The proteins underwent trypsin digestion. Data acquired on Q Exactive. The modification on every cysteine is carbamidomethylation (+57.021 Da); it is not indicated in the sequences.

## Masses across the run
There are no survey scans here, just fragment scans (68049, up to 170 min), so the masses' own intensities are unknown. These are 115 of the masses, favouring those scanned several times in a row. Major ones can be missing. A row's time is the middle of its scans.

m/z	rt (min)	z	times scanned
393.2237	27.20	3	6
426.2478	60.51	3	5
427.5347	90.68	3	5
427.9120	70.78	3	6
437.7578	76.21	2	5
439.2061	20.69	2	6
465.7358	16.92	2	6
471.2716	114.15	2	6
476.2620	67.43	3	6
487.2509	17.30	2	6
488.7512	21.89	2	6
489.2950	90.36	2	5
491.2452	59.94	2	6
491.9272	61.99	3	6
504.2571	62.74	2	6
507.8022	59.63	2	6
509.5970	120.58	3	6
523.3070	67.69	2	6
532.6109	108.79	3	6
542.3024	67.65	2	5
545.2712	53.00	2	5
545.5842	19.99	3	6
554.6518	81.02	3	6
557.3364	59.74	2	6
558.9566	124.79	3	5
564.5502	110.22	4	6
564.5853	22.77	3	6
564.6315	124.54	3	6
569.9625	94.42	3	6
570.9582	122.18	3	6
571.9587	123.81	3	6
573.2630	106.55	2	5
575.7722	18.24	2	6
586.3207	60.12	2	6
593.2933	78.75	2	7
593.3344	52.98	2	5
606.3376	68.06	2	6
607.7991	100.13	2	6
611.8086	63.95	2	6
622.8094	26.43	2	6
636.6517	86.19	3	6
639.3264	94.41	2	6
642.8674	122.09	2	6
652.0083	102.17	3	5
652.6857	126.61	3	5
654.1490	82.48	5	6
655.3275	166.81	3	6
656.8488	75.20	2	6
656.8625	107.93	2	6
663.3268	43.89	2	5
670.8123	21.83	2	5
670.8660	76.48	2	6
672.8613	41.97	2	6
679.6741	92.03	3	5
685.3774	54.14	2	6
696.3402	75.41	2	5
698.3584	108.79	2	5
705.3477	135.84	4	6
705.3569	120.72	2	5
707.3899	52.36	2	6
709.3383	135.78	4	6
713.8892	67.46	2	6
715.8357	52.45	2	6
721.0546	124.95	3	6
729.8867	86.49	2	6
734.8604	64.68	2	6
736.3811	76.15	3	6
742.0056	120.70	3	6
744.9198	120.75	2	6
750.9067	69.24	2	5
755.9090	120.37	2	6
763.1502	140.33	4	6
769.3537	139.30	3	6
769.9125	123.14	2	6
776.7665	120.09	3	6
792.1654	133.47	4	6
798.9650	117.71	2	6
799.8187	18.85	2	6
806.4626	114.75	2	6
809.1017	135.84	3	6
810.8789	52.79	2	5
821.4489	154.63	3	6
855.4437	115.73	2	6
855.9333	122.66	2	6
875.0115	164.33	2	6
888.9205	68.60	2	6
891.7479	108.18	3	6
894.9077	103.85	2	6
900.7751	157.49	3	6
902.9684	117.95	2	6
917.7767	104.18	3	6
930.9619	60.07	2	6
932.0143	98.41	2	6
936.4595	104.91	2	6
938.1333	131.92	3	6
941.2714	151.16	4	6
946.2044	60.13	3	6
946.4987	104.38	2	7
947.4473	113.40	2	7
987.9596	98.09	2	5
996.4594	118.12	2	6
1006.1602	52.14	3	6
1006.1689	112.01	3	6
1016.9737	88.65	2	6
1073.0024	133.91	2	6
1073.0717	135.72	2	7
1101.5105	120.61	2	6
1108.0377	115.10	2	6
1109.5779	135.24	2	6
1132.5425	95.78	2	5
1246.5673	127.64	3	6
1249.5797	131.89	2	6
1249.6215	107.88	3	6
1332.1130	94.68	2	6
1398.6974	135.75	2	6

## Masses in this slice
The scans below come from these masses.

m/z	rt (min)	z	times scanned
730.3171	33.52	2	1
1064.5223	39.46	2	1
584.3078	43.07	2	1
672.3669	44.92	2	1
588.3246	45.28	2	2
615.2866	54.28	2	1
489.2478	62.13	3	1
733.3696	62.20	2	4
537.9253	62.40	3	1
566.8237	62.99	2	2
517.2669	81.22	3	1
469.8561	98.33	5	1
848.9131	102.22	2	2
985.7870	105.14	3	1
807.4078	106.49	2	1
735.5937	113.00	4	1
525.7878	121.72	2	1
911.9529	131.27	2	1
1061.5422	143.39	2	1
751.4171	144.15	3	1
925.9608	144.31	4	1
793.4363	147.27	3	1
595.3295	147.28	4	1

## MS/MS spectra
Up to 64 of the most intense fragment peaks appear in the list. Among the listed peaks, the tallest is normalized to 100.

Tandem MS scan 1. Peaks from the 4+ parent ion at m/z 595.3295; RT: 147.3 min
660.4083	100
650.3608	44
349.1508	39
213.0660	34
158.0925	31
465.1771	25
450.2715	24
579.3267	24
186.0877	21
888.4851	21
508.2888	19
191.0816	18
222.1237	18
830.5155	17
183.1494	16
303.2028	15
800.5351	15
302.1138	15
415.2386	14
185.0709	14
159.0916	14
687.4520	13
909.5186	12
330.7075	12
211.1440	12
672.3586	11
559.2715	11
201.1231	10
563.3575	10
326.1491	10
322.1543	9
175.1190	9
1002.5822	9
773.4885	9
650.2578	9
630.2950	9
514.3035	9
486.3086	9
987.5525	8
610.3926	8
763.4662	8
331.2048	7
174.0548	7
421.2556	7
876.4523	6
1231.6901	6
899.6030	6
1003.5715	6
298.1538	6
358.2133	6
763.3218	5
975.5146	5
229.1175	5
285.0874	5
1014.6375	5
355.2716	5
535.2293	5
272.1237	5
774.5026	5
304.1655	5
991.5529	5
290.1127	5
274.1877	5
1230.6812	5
Peptide call: DKSDLIFGVQQGVDLIAASFVR (prob. 99%)
Assigned peaks: y1-NH3 (158.09); y1 (175.12); internal-GVD (272.12); y2 (274.19); internal-FGV (304.17); y3 (421.26); y4 (508.29); b5 (559.27); y5 (579.33); y6 (650.36); b6 (672.36); b8 (876.45); b9 (975.51); y9 (991.55)

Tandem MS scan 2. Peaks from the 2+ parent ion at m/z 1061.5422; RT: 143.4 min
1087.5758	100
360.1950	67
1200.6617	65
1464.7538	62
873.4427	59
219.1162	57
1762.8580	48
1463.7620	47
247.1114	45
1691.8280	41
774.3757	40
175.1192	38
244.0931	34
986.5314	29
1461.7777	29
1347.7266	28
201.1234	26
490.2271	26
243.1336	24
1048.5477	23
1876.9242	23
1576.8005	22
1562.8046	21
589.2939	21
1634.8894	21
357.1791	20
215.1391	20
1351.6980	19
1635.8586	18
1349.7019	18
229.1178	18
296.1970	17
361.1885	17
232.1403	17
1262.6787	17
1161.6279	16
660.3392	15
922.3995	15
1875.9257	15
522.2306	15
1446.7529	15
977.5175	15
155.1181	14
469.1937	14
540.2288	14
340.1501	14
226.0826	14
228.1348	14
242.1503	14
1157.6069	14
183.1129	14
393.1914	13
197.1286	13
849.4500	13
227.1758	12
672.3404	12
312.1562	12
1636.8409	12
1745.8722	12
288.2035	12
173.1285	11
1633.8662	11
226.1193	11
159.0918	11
Peptide call: M[+15.9949]VLADDNFISIVGAVEEGRA (prob. 99%)
Assigned peaks: b2-CH4SO (183.11); a2 (219.12); internal-VGA (228.13); b2 (247.11); b3-CH4SO (296.20); internal-GAVE (357.18); b3 (360.20); internal-DNFI (490.23); y6 (660.34); b8 (922.40); y11 (1087.58); y12 (1200.66); y13 (1347.73); y14 (1461.78); y15 (1576.80); y16 (1691.83); y17 (1762.86); y18 (1875.93); b18 (1876.92)

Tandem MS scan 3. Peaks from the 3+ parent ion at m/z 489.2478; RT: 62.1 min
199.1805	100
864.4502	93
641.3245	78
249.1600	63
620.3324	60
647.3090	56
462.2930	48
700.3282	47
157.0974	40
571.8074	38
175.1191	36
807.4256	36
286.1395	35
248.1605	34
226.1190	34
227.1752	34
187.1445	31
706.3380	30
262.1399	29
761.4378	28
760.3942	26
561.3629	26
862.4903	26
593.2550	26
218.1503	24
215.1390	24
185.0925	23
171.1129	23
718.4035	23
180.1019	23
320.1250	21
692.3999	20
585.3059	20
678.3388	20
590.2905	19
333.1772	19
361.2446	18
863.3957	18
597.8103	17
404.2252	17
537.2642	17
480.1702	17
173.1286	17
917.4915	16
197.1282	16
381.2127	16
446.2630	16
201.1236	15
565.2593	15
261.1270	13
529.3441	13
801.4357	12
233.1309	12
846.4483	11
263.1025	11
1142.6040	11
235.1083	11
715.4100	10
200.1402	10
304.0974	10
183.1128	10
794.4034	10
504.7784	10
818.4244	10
Peptide call: SPSGEIILGGETQR and a sodium ion in place of a proton (+21.982 Da), position not fixed by the fragments (prob. 90%)
Assigned peaks: a2 (157.10); y1 (175.12); b2 (185.09); y3 (404.23); b5 (480.17); a6 (565.26); y5 (590.29); b6 (593.26); y11(2+) (597.81); y12(2+) (641.32); y6 (647.31); a7 (678.34); b7 (706.34); y7 (760.39)

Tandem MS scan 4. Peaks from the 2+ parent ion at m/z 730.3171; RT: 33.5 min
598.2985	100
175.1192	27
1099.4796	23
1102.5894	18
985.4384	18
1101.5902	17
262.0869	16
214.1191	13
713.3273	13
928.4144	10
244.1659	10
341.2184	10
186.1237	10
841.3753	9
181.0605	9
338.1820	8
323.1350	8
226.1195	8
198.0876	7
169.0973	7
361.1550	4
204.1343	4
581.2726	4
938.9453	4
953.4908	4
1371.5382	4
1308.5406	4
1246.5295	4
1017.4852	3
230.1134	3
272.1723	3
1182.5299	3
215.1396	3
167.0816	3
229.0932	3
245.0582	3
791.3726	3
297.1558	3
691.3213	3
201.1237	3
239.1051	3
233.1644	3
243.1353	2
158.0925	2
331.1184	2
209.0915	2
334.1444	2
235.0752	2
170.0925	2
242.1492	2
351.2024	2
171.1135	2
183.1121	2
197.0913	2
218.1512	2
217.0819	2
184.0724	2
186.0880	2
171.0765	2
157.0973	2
Peptide call: VNM[+15.9949]NGSQDPYYR (prob. 99%)
Assigned peaks: y1-NH3 (158.09); y1 (175.12); a2 (186.12); b2-NH3 (197.09); b2 (214.12); internal-NM[+15.9949] (262.09); b3-CH4SO (297.16); y2 (338.18); b3 (361.16); y4-NH3 (581.27); y4 (598.30); y5 (713.33); y6 (841.38); y7 (928.41); y8 (985.44); y9 (1099.48); y10 (1246.53)

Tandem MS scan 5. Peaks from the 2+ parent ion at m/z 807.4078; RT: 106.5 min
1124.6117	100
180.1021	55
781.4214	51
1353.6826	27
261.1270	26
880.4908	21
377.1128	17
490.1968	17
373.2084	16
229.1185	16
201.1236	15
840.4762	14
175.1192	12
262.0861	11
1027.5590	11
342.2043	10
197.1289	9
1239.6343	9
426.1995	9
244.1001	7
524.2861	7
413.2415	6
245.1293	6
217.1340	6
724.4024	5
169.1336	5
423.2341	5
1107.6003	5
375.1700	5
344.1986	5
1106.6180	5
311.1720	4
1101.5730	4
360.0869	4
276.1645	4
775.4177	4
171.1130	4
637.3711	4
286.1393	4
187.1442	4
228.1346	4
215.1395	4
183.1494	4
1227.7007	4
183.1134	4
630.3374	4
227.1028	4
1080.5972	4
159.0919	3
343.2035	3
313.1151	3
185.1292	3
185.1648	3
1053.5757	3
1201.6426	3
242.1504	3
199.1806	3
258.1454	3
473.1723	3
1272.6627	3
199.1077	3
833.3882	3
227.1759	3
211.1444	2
Peptide call: IM[+15.9949]NDPFVGSLTFTR (prob. 99%)
Assigned peaks: y1 (175.12); internal-SL-H2O (183.11); internal-LT-CO (187.14); b2-CH4SO (197.13); internal-SL (201.12); internal-LT (215.14); internal-PF-CO (217.13); internal-PF (245.13); internal-GSL (258.15); b2 (261.13); internal-M[+15.9949]N (262.09); y2 (276.16); b3-CH4SO (311.17); internal-PFV (344.20); b3 (375.17); internal-M[+15.9949]ND (377.11); y3 (423.23); b4-CH4SO (426.20); b4-NH3 (473.17); b4 (490.20); y4 (524.29); y5 (637.37); y6 (724.40); y7 (781.42); b7 (833.39); y8 (880.49); y9 (1027.56); y10 (1124.61); y11 (1239.63); y12 (1353.68)

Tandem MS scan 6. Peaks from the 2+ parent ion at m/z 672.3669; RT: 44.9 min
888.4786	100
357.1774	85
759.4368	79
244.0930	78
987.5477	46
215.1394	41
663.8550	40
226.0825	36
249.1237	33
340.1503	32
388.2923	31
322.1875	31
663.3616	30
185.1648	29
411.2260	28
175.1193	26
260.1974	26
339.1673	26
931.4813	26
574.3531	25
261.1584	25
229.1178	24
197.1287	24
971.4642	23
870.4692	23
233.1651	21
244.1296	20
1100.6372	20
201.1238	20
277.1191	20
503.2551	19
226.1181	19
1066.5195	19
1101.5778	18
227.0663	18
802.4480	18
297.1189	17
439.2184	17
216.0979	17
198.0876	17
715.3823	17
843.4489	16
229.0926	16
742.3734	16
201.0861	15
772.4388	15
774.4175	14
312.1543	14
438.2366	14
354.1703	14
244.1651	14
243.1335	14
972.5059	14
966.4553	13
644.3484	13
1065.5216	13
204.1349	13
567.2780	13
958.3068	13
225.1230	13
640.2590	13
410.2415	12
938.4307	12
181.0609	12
Peptide call: QDLVEGQADKLK (prob. 99%)
Assigned peaks: internal-DL-CO (201.12); a2 (216.10); b2-H2O (226.08); b2-NH3 (227.07); internal-DL (229.12); b2 (244.09); internal-DK (244.13); y2 (260.20); b3-H2O (339.17); b3-NH3 (340.15); b3 (357.18); y3 (388.29); b4-H2O (438.24); b4-NH3 (439.22); b5-H2O (567.28); y5 (574.35); prec-H2O(2+) (663.36); prec-NH3(2+) (663.86); y7 (759.44); y8-H2O (870.47); y8 (888.48); b9-H2O (938.43); y9 (987.55); b10-H2O (1066.52); y10 (1100.64)

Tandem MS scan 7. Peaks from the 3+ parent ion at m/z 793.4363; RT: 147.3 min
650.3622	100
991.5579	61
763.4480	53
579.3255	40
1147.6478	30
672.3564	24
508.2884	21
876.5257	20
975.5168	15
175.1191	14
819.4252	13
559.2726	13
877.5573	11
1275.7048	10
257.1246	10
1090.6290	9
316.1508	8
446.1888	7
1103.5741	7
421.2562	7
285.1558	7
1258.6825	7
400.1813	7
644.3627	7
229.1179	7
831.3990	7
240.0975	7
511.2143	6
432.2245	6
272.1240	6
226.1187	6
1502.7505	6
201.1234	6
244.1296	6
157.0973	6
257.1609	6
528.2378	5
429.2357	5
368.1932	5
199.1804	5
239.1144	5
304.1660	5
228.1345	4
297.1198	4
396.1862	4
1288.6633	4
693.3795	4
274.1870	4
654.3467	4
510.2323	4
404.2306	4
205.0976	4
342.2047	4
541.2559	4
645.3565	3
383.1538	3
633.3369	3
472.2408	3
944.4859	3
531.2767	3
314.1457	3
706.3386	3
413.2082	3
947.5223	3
Same neutral mass as scan 1, in a different charge state and at about the same time. Shared peaks include scan 1's b9, y1, y2, y3, y4, y5, y6 and y9.
Peptide call: DKSDLIFGVQQGVDLIAASFVR (prob. 99%)
Assigned peaks: internal-GV (157.10); y1 (175.12); internal-DL-CO (201.12); internal-FG (205.10); b2-H2O (226.12); internal-VQ (228.13); internal-DL (229.12); b2 (244.13); internal-QQ (257.12); y2-NH3 (257.16); internal-GVD (272.12); y2 (274.19); internal-GVQ (285.16); internal-FGV (304.17); internal-QQG (314.15); internal-SDL (316.15); internal-DLI (342.20); internal-QGVD (400.18); y3-NH3 (404.23); y3 (421.26); internal-SDLI (429.24); internal-FGVQ (432.22); b4 (446.19); y4 (508.29); a5 (531.28); b5 (559.27); y5 (579.33); y6-NH3 (633.34); a6 (644.36); y6 (650.36); b6-H2O (654.35); b6 (672.36); y13-H2O(2+) (693.38); y7 (763.45); b7 (819.43); y8 (876.53); a9 (947.52); b9 (975.52); y9 (991.56); y10 (1090.63); b10 (1103.57); y11 (1147.65); y12-NH3 (1258.68); y12 (1275.70); b12 (1288.66); b14 (1502.75)

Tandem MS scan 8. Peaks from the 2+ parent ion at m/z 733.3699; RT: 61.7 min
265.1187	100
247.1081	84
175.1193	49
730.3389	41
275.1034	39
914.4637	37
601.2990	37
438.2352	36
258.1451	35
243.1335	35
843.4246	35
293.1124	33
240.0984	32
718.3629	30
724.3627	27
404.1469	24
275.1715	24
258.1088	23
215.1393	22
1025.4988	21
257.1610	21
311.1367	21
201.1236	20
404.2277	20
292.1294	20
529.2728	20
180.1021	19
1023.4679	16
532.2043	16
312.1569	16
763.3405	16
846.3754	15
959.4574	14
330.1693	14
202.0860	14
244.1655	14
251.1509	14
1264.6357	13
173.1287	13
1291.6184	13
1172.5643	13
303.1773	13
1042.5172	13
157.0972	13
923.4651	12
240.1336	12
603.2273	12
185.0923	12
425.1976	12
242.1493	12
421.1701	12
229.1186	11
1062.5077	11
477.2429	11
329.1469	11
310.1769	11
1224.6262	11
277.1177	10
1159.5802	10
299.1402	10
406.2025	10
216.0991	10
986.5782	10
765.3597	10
Peptide call: unassigned

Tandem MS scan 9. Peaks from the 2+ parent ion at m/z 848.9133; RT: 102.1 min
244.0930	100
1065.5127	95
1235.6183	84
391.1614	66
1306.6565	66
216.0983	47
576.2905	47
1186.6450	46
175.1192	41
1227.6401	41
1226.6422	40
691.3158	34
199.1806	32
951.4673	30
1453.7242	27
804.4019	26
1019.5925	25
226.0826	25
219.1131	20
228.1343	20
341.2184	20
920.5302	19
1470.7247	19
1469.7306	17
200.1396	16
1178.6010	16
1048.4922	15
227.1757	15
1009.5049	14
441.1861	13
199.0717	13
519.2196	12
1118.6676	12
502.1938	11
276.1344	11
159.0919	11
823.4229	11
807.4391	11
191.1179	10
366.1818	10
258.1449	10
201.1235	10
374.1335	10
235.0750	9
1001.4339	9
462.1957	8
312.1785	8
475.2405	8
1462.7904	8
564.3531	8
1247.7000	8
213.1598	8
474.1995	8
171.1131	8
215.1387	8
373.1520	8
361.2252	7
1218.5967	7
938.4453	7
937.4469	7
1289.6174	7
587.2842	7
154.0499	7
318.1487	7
Peptide call: NEFAGINFIDTYHR (prob. 99%)
Assigned peaks: internal-GI (171.11); y1 (175.12); internal-FA-CO (191.12); internal-IN-CO (200.14); a2 (216.10); internal-FA (219.11); b2-H2O (226.08); internal-IN (228.13); b2 (244.09); internal-FAG (276.13); y2 (312.18); b3-H2O (373.15); b3-NH3 (374.13); b3 (391.16); b4 (462.20); y3 (475.24); b5-NH3 (502.19); b5 (519.22); y4 (576.29); y5 (691.32); y6 (804.40); y7 (951.47); y8-NH3 (1048.49); y8 (1065.51); y9 (1178.60); y10-NH3 (1218.60); y10 (1235.62); y11-NH3 (1289.62); y11 (1306.66); y12 (1453.72)

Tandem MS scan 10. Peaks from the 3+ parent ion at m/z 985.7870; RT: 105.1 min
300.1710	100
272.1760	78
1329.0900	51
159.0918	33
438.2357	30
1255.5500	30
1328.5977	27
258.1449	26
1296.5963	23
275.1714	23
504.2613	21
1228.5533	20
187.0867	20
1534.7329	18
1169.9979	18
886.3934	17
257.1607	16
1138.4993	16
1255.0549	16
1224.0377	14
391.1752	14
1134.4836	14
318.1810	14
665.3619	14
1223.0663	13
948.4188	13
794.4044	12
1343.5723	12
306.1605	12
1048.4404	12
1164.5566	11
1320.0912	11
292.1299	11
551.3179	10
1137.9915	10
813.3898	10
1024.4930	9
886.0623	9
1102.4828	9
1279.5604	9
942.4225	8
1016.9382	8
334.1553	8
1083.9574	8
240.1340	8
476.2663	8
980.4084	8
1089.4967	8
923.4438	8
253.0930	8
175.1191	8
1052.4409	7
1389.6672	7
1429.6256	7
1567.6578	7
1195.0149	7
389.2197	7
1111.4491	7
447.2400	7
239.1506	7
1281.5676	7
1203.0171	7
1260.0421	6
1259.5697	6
Peptide call: IWFGLATAHDFESHDGM[+15.9949]TEENLYQK (prob. 99%)
Assigned peaks: Imm-W (159.09); internal-HD (253.09); y2-H2O (257.16); y2-NH3 (258.14); a2 (272.18); y2 (275.17); internal-YQ (292.13); b2 (300.17); internal-WF-CO (306.16); internal-FGL (318.18); internal-WF (334.16); internal-FGLA (389.22); internal-WFG (391.18); y3 (438.24); b3 (447.24); a4 (476.27); b4 (504.26); y4 (551.32); y5 (665.36); y6 (794.40); y23(3+) (886.06); y23(3+) iso1 (886.39); y7 (923.44); b18(2+) (1016.94); y8 (1024.49); y17(2+) (1048.44); y18(2+) (1083.96); y19-CH4SO(2+) (1102.48); y19(2+) (1134.48); y10-CH4SO (1164.56); y20(2+) (1170.00); b21(2+) (1203.02); y10 (1228.55); y22(2+) (1255.05); y22(2+) iso1 (1255.55); b22(2+) (1259.57); y23-NH3(2+) (1320.09); y23(2+) (1328.60); y23(2+) iso1 (1329.09); y11 (1343.57); y13 (1567.66)

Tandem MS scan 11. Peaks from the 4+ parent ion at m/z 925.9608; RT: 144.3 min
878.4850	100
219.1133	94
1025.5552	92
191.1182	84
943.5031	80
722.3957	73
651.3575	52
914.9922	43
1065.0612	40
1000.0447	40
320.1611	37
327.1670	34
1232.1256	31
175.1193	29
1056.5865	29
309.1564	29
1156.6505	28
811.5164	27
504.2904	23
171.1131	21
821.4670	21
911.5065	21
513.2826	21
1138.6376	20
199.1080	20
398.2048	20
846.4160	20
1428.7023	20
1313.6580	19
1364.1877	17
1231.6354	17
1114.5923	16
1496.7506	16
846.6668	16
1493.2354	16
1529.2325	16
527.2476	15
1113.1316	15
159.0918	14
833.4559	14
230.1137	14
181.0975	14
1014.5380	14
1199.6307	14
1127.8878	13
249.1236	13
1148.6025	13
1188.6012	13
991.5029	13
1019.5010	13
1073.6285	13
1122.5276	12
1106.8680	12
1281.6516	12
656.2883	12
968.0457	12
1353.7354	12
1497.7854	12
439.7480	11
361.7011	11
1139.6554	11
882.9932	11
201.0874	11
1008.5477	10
Peptide call: AFTPTQSEETYSMVTANRFWSQIFGVAFSNKR (prob. 90%)
Assigned peaks: Imm-W (159.09); internal-VA (171.11); y1 (175.12); internal-TP-H2O (181.10); a2 (191.12); internal-TP (199.11); b2 (219.11); internal-TQ (230.11); internal-FT (249.12); internal-PTQ-H2O (309.16); b3 (320.16); internal-PTQ (327.17); y6(2+) (361.70); y8(2+) (439.75); y4 (504.29); y9(2+) (513.28); y5 (651.36); y6 (722.40); y7 (821.47); y8 (878.49); y17(2+) (1014.54); y9 (1025.56); y18(2+) (1065.06); y19(2+) (1114.59); y29(3+) (1127.89); y10 (1138.64); y12 (1353.74)

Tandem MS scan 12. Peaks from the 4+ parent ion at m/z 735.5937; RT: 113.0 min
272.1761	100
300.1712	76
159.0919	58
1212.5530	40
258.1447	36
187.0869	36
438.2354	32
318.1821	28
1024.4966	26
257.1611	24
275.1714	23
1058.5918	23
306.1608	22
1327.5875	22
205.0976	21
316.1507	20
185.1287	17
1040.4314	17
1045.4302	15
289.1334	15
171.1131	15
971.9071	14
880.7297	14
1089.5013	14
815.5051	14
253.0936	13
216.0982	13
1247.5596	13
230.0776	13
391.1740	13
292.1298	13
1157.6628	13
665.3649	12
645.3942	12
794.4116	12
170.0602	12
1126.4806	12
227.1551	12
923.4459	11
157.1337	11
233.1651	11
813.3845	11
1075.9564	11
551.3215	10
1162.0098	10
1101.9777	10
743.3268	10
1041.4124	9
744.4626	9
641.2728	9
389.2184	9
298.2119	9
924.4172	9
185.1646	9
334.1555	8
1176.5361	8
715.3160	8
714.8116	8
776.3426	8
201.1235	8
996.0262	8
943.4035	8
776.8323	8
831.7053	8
Relative to scan 10, the neutral mass is about 15.99 Da lighter. Recurring here: scan 10's b2, y2, y3, y4, y5, y6, y7 and y8. Shifted by that mass, divided by the ion's charge: scan 10's y10 to 1212.55, y11 to 1327.59, y17(2+) to 1040.43, y18(2+) to 1075.96, y19(2+) to 1126.48.
Peptide call: IWFGLATAHDFESHDGMTEENLYQK (prob. 99%)
Assigned peaks: internal-LA-CO (157.13); Imm-W (159.09); internal-GL (171.11); internal-LA (185.13); internal-FG (205.10); internal-HD (253.09); y2-H2O (257.16); y2-NH3 (258.14); a2 (272.18); y2 (275.17); internal-YQ (292.13); b2 (300.17); internal-WF-CO (306.16); internal-FGL (318.18); internal-WF (334.16); internal-FGLA (389.22); internal-WFG (391.17); y3 (438.24); y4 (551.32); y5 (665.36); y13(2+) (776.34); y6 (794.41); y22(3+) (831.71); y23(3+) (880.73); y7 (923.45); y16(2+) (971.91); y8 (1024.50); y17(2+) (1040.43); y18(2+) (1075.96); y19(2+) (1126.48); y20(2+) (1162.01); y10 (1212.55); y11 (1327.59)

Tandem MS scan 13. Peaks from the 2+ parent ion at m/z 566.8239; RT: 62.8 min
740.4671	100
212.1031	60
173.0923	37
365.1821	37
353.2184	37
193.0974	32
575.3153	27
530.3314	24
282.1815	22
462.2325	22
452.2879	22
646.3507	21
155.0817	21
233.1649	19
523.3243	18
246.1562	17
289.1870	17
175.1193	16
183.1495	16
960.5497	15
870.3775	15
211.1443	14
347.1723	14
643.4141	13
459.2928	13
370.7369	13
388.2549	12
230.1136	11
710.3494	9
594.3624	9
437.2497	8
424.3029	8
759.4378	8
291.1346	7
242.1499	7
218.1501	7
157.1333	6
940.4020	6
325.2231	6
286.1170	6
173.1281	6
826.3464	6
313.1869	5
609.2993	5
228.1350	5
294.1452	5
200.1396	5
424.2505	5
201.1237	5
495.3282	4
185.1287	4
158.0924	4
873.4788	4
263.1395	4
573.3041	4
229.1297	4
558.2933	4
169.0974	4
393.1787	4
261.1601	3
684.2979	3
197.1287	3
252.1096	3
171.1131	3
Peptide call: ATGYPLAAVAAK (prob. 99%)
Assigned peaks: b2-H2O (155.08); b2 (173.09); y2-H2O (200.14); y2-NH3 (201.12); b3-H2O (212.10); y2 (218.15); b3 (230.11); internal-AAV (242.15); internal-PLA (282.18); y3 (289.19); internal-AAVA (313.19); internal-PLAA (353.22); a4 (365.18); y8(2+) (370.74); y4 (388.25); b4 (393.18); internal-PLAAV (452.29); y5 (459.29); internal-PLAAVA (523.32); y6 (530.33); y7 (643.41); y8 (740.47); y10 (960.55)

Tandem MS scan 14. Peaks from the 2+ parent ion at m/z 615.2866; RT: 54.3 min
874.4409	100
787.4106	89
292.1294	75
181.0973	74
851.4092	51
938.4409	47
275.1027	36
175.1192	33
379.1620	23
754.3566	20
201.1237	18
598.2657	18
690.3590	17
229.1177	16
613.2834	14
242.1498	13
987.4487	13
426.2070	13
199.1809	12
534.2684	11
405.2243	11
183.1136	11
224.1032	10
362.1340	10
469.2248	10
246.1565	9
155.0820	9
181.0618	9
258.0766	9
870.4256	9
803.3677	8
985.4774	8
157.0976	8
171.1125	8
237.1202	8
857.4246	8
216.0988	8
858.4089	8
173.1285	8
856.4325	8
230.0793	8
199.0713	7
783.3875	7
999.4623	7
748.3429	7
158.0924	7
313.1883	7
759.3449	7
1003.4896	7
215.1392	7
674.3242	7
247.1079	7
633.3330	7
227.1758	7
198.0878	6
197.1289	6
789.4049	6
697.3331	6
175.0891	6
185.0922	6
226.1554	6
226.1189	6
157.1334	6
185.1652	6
Peptide call: YQSPGVEFM[+15.9949]R (prob. 99%)
Assigned peaks: y1-NH3 (158.09); y1 (175.12); b2-NH3 (275.10); b2 (292.13); b3-NH3 (362.13); b3 (379.16); y3-CH4SO (405.22); y7(2+) (426.21); y3 (469.22); y4-CH4SO (534.27); y4 (598.27); y5-CH4SO (633.33); y6-CH4SO (690.36); y5 (697.33); y6 (754.36); y7-CH4SO (787.41); y7 (851.41); y8-CH4SO (874.44); y8 (938.44)

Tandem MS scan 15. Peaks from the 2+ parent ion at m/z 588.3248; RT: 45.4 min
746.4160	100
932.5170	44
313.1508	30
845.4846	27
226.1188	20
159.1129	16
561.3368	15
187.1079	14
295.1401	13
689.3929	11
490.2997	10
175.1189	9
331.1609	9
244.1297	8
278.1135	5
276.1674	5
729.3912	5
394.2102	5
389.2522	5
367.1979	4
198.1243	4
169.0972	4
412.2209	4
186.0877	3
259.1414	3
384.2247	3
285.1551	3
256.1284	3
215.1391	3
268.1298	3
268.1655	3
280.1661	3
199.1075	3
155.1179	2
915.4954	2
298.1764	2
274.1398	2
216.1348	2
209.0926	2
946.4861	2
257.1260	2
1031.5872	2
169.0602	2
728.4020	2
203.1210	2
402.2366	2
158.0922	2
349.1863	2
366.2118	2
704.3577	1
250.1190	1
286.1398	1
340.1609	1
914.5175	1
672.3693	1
Peptide call: GSVSVGQATLTR (prob. 99%)
Assigned peaks: y1-NH3 (158.09); internal-SV-CO (159.11); internal-SV-H2O (169.10); y1 (175.12); internal-GQ (186.09); internal-SV (187.11); internal-TL (215.14); a3 (216.13); b3-H2O (226.12); b3 (244.13); internal-SVS-H2O (256.13); internal-GQA (257.13); y2-NH3 (259.14); internal-SVS (274.14); y2 (276.17); internal-VGQ (285.16); b4-H2O (313.15); b4 (331.16); y3 (389.25); b5-H2O (412.22); y4 (490.30); y5 (561.34); y6-NH3 (672.37); y6 (689.39); y7-H2O (728.40); y7-NH3 (729.39); y7 (746.42); y8 (845.48); y9-NH3 (915.50); y9 (932.52); y10 (1031.59)

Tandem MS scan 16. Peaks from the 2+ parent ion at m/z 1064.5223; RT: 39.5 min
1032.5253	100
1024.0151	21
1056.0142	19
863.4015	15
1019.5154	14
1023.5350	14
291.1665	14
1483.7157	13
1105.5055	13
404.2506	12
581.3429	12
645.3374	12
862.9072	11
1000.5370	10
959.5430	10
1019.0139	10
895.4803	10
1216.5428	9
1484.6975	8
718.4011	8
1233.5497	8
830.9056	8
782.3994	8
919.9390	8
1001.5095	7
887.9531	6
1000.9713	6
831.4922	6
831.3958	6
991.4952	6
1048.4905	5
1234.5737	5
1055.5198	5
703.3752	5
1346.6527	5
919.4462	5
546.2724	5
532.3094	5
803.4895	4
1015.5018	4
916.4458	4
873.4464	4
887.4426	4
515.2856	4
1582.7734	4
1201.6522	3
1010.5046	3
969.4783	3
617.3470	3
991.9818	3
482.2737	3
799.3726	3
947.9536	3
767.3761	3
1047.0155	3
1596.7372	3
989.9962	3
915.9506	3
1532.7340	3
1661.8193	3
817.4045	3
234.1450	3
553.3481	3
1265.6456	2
Peptide call: M[+15.9949]REILHVQGGQCGNQIGSK (prob. 99%)
Assigned peaks: y2 (234.15); y3 (291.17); y4 (404.25); b4-CH4SO (482.27); y5-NH3 (515.29); y5 (532.31); b4 (546.27); y7 (703.38); b15(2+) (862.91); y8 (863.40); b7 (895.48); b16(2+) (919.45); b17(2+) (947.95); b8-CH4SO (959.54); b8 (1023.54); prec-CH4SO(2+) (1032.53); y10 (1048.49); prec-H2O(2+) (1055.52); prec-NH3(2+) (1056.01); y11 (1105.51); b11-CH4SO (1201.65); y12-NH3 (1216.54); y12 (1233.55); b11 (1265.65); b14-CH4SO (1532.73); y15 (1582.77); b14 (1596.74)

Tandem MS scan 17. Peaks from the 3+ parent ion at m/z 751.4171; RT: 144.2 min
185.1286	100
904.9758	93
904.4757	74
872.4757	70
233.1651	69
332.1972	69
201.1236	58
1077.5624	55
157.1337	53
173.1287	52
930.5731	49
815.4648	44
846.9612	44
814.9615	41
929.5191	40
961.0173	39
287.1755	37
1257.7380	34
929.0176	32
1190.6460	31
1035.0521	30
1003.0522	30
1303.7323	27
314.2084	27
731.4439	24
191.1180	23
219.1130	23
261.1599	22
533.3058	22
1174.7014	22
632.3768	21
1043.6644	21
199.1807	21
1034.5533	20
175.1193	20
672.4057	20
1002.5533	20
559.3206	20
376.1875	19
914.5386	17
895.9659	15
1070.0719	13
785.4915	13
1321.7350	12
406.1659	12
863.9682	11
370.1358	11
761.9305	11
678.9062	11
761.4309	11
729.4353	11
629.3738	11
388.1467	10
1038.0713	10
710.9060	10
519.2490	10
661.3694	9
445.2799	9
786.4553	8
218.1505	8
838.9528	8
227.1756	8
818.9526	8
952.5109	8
Peptide call: IAFLDGNTVM[+15.9949]M[+15.9949]LGKVIATVAR (prob. 99%)
Assigned peaks: a2 (157.13); y1 (175.12); b2 (185.13); b3 (332.20); internal-FLD (376.19); internal-DGNT (388.15); b4 (445.28); y12-CH4SO(2+) (629.37); y12(2+) (661.37); y13-CH4SO(2+) (678.91); y13(2+) (710.91); y14-CH4SO(2+) (729.44); y14(2+) (761.43); y14(2+) iso1 (761.93); y16-CH4SO(2+) (814.96); y16-CH4SO(2+) iso1 (815.46); y16(2+) (846.96); y17-CH4SO(2+) (872.48); y17-NH3(2+) (895.97); y17(2+) (904.48); y17(2+) iso1 (904.98); y18-CH4SO(2+) (929.02); y18-CH4SO(2+) iso1 (929.52); y18-NH3(2+) (952.51); y18(2+) (961.02); y19-CH4SO(2+) (1002.55); y19-CH4SO(2+) iso1 (1003.05); y19(2+) (1034.55); y19(2+) iso1 (1035.05); y20-CH4SO(2+) (1038.07); y20(2+) (1070.07); y11 (1174.70); y12-CH4SO (1257.74); y12-H2O (1303.73); y12 (1321.74)

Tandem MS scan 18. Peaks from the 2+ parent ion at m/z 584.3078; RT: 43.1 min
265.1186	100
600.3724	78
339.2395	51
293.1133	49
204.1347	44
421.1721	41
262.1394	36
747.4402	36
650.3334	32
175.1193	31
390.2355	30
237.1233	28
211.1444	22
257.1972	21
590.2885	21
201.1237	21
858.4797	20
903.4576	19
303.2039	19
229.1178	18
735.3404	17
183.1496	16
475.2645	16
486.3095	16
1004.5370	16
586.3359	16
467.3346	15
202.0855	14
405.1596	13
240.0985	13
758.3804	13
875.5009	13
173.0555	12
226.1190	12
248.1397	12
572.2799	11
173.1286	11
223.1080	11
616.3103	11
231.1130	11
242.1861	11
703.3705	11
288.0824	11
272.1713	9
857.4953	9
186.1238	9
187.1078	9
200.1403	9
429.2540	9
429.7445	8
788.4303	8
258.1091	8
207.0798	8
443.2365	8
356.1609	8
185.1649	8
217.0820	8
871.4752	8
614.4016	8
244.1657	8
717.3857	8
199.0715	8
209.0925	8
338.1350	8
Peptide call: YEQFPLKKD (prob. 99%)
Assigned peaks: y2 (262.14); a2 (265.12); b2 (293.11); internal-PLK (339.24); y3 (390.24); b3 (421.17); y7-NH3(2+) (429.74); internal-PLKK (467.33); internal-FPLK (486.31); y5 (600.37); y6 (747.44); y7-H2O (857.50); y7-NH3 (858.48); y7 (875.50); y8 (1004.54)

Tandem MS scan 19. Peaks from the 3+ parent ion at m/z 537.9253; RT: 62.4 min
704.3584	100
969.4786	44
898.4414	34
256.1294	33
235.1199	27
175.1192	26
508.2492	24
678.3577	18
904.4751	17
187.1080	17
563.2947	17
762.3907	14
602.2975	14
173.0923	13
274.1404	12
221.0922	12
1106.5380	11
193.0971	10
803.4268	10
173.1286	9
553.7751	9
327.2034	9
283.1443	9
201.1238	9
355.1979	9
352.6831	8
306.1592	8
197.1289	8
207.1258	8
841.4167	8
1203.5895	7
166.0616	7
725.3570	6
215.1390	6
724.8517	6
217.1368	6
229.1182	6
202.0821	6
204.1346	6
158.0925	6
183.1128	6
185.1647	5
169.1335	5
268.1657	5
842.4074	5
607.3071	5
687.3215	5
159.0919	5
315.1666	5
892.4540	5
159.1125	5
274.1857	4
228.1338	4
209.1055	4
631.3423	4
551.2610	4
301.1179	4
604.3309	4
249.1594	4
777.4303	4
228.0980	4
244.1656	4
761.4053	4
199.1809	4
Peptide call: YGSTPHAGYGLGFER (prob. 99%)
Assigned peaks: y1-NH3 (158.09); y1 (175.12); a2 (193.10); b2 (221.09); internal-GLG (228.13); y4 (508.25); y10(2+) (553.78); y11(2+) (602.30); y6 (678.36); y14(2+) (724.85); y14(2+) iso1 (725.36); y7 (841.42); y8 (898.44); y9 (969.48); y10 (1106.54); y11 (1203.59)

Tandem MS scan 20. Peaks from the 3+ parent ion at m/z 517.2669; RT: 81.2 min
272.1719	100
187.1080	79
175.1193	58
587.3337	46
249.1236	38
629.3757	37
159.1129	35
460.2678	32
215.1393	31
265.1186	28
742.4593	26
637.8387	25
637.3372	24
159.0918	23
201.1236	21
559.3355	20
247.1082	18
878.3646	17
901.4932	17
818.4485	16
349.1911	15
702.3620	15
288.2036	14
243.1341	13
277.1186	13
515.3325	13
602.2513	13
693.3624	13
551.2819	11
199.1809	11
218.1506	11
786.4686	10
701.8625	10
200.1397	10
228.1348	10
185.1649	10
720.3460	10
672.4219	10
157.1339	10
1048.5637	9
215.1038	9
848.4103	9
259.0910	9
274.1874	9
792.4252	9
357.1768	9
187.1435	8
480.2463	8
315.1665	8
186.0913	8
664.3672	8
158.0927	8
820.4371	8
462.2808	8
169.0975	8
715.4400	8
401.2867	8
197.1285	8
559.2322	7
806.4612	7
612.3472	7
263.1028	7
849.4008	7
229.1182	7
Peptide call: FETDRNDLVWVR (prob. 99%)
Assigned peaks: y1-NH3 (158.09); Imm-W (159.09); y1 (175.12); a2 (249.12); y2 (274.19); b2 (277.12); y3 (460.27); y4 (559.34); y10(2+) (637.34); y10(2+) iso1 (637.84); y5 (672.42); y11(2+) (701.86); y11(2+) iso1 (702.36); b7 (878.36); y7 (901.49)

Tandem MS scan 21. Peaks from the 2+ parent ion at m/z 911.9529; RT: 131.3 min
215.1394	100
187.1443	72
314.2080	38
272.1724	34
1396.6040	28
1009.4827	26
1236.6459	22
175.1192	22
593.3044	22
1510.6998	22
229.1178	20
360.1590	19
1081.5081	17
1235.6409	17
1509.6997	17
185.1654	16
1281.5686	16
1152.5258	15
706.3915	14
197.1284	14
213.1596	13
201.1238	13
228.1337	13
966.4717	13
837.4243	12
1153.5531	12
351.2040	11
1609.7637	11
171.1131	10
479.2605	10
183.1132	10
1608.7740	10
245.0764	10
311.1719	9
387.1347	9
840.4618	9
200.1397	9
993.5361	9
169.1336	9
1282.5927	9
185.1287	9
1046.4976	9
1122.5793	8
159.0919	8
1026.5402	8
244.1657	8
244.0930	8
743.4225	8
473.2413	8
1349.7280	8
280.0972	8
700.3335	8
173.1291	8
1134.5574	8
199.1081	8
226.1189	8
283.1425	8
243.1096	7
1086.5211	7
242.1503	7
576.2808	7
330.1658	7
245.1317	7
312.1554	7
Peptide call: TLVLDEADEMLNQGFK (prob. 99%)
Assigned peaks: internal-LV-CO (185.17); a2 (187.14); b2-H2O (197.13); internal-LN-CO (200.14); internal-LD-CO (201.12); internal-LV (213.16); b2 (215.14); internal-LN (228.13); internal-LD (229.12); internal-NQ (243.11); internal-DE (245.08); internal-ML (245.13); b3 (314.21); y3 (351.20); y4 (479.26); y5-NH3 (576.28); y5 (593.30); y6 (706.39); y7 (837.42); y8 (966.47); y9 (1081.51); y10 (1152.53); y11 (1281.57); y12 (1396.60); y13 (1509.70); y13 iso1 (1510.70); y14 (1608.77); y14 iso1 (1609.76)

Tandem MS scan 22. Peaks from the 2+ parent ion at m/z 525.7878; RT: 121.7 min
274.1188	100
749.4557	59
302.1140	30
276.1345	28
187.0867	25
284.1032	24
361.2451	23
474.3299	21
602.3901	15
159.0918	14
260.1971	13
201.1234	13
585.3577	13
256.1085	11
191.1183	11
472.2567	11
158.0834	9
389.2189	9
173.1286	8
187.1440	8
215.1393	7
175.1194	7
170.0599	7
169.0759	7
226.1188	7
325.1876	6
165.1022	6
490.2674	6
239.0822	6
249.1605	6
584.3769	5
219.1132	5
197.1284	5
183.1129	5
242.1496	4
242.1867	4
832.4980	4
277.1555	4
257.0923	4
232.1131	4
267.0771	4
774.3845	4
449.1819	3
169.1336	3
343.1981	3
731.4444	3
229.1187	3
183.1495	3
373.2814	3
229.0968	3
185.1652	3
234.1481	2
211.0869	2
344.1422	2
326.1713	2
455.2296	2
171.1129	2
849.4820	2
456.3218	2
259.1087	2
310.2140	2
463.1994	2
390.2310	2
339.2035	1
Peptide call: DWFQLTLK (prob. 85%)
Assigned peaks: Imm-W (159.09); internal-LT-CO (187.14); internal-LT-H2O (197.13); internal-LT (215.14); internal-QL (242.15); y2-H2O (242.19); y2 (260.20); a2 (274.12); internal-FQ (276.13); b2-H2O (284.10); b2 (302.11); internal-QLT-H2O (325.19); internal-QLT (343.20); y3 (361.25); internal-FQL (389.22); b3 (449.18); y4-H2O (456.32); y4 (474.33); internal-FQLT (490.27); y5-H2O (584.38); y5-NH3 (585.36); y5 (602.39); y6-H2O (731.44); y6 (749.46)

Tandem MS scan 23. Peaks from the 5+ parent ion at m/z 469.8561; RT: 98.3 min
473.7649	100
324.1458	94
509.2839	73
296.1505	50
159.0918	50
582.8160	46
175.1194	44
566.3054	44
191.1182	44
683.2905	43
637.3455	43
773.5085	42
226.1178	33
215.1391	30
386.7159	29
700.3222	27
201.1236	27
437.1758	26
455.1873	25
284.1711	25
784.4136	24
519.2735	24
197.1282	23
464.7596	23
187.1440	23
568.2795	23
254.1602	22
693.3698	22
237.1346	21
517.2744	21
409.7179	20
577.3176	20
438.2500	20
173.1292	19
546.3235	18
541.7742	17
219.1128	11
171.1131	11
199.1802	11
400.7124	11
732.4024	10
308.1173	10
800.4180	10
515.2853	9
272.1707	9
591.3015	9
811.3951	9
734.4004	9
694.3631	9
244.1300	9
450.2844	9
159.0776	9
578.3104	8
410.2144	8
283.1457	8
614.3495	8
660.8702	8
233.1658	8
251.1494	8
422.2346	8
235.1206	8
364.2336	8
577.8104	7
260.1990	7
Peptide call: HWMLDKLTGVFAPRPSAGPHK (prob. 99%)
Assigned peaks: internal-TG (159.08); Imm-W (159.09); internal-LT-CO (187.14); y3(2+) (191.12); internal-LT-H2O (197.13); internal-LT (215.14); internal-FA (219.11); internal-AGP (226.12); internal-PH (235.12); internal-DK (244.13); internal-PR (254.16); y2 (284.17); a2 (296.15); b2 (324.15); b3-H2O (437.18); y4 (438.25); b3 (455.19); y9-H2O(2+) (464.76); y9(2+) (473.76); y5 (509.28); b9(2+) (541.77); internal-PRPSAG (566.31); b4 (568.28); y6-H2O (578.31); y11(2+) (582.82); b10(2+) (591.30); y13(2+) (660.87); b5 (683.29); y7 (693.37); b6 (811.40)

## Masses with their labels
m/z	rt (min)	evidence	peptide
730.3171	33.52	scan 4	VNM[+15.9949]NGSQDPYYR
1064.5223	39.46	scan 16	M[+15.9949]REILHVQGGQCGNQIGSK
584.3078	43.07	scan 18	YEQFPLKKD
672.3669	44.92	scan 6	QDLVEGQADKLK
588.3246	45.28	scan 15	GSVSVGQATLTR
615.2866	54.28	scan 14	YQSPGVEFM[+15.9949]R
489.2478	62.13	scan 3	SPSGEIILGGETQR with a sodium ion in place of a proton (+21.982 Da); the site is not settled
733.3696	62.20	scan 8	unknown
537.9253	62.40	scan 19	YGSTPHAGYGLGFER
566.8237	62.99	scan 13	ATGYPLAAVAAK
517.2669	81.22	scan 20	FETDRNDLVWVR
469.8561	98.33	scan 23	HWMLDKLTGVFAPRPSAGPHK
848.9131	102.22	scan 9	NEFAGINFIDTYHR
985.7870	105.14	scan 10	IWFGLATAHDFESHDGM[+15.9949]TEENLYQK
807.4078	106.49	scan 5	IM[+15.9949]NDPFVGSLTFTR
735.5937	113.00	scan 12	IWFGLATAHDFESHDGMTEENLYQK
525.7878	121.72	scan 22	DWFQLTLK
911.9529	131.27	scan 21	TLVLDEADEMLNQGFK
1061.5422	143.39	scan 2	M[+15.9949]VLADDNFISIVGAVEEGRA
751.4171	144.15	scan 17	IAFLDGNTVM[+15.9949]M[+15.9949]LGKVIATVAR
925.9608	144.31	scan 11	AFTPTQSEETYSMVTANRFWSQIFGVAFSNKR
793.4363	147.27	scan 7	DKSDLIFGVQQGVDLIAASFVR
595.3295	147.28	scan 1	DKSDLIFGVQQGVDLIAASFVR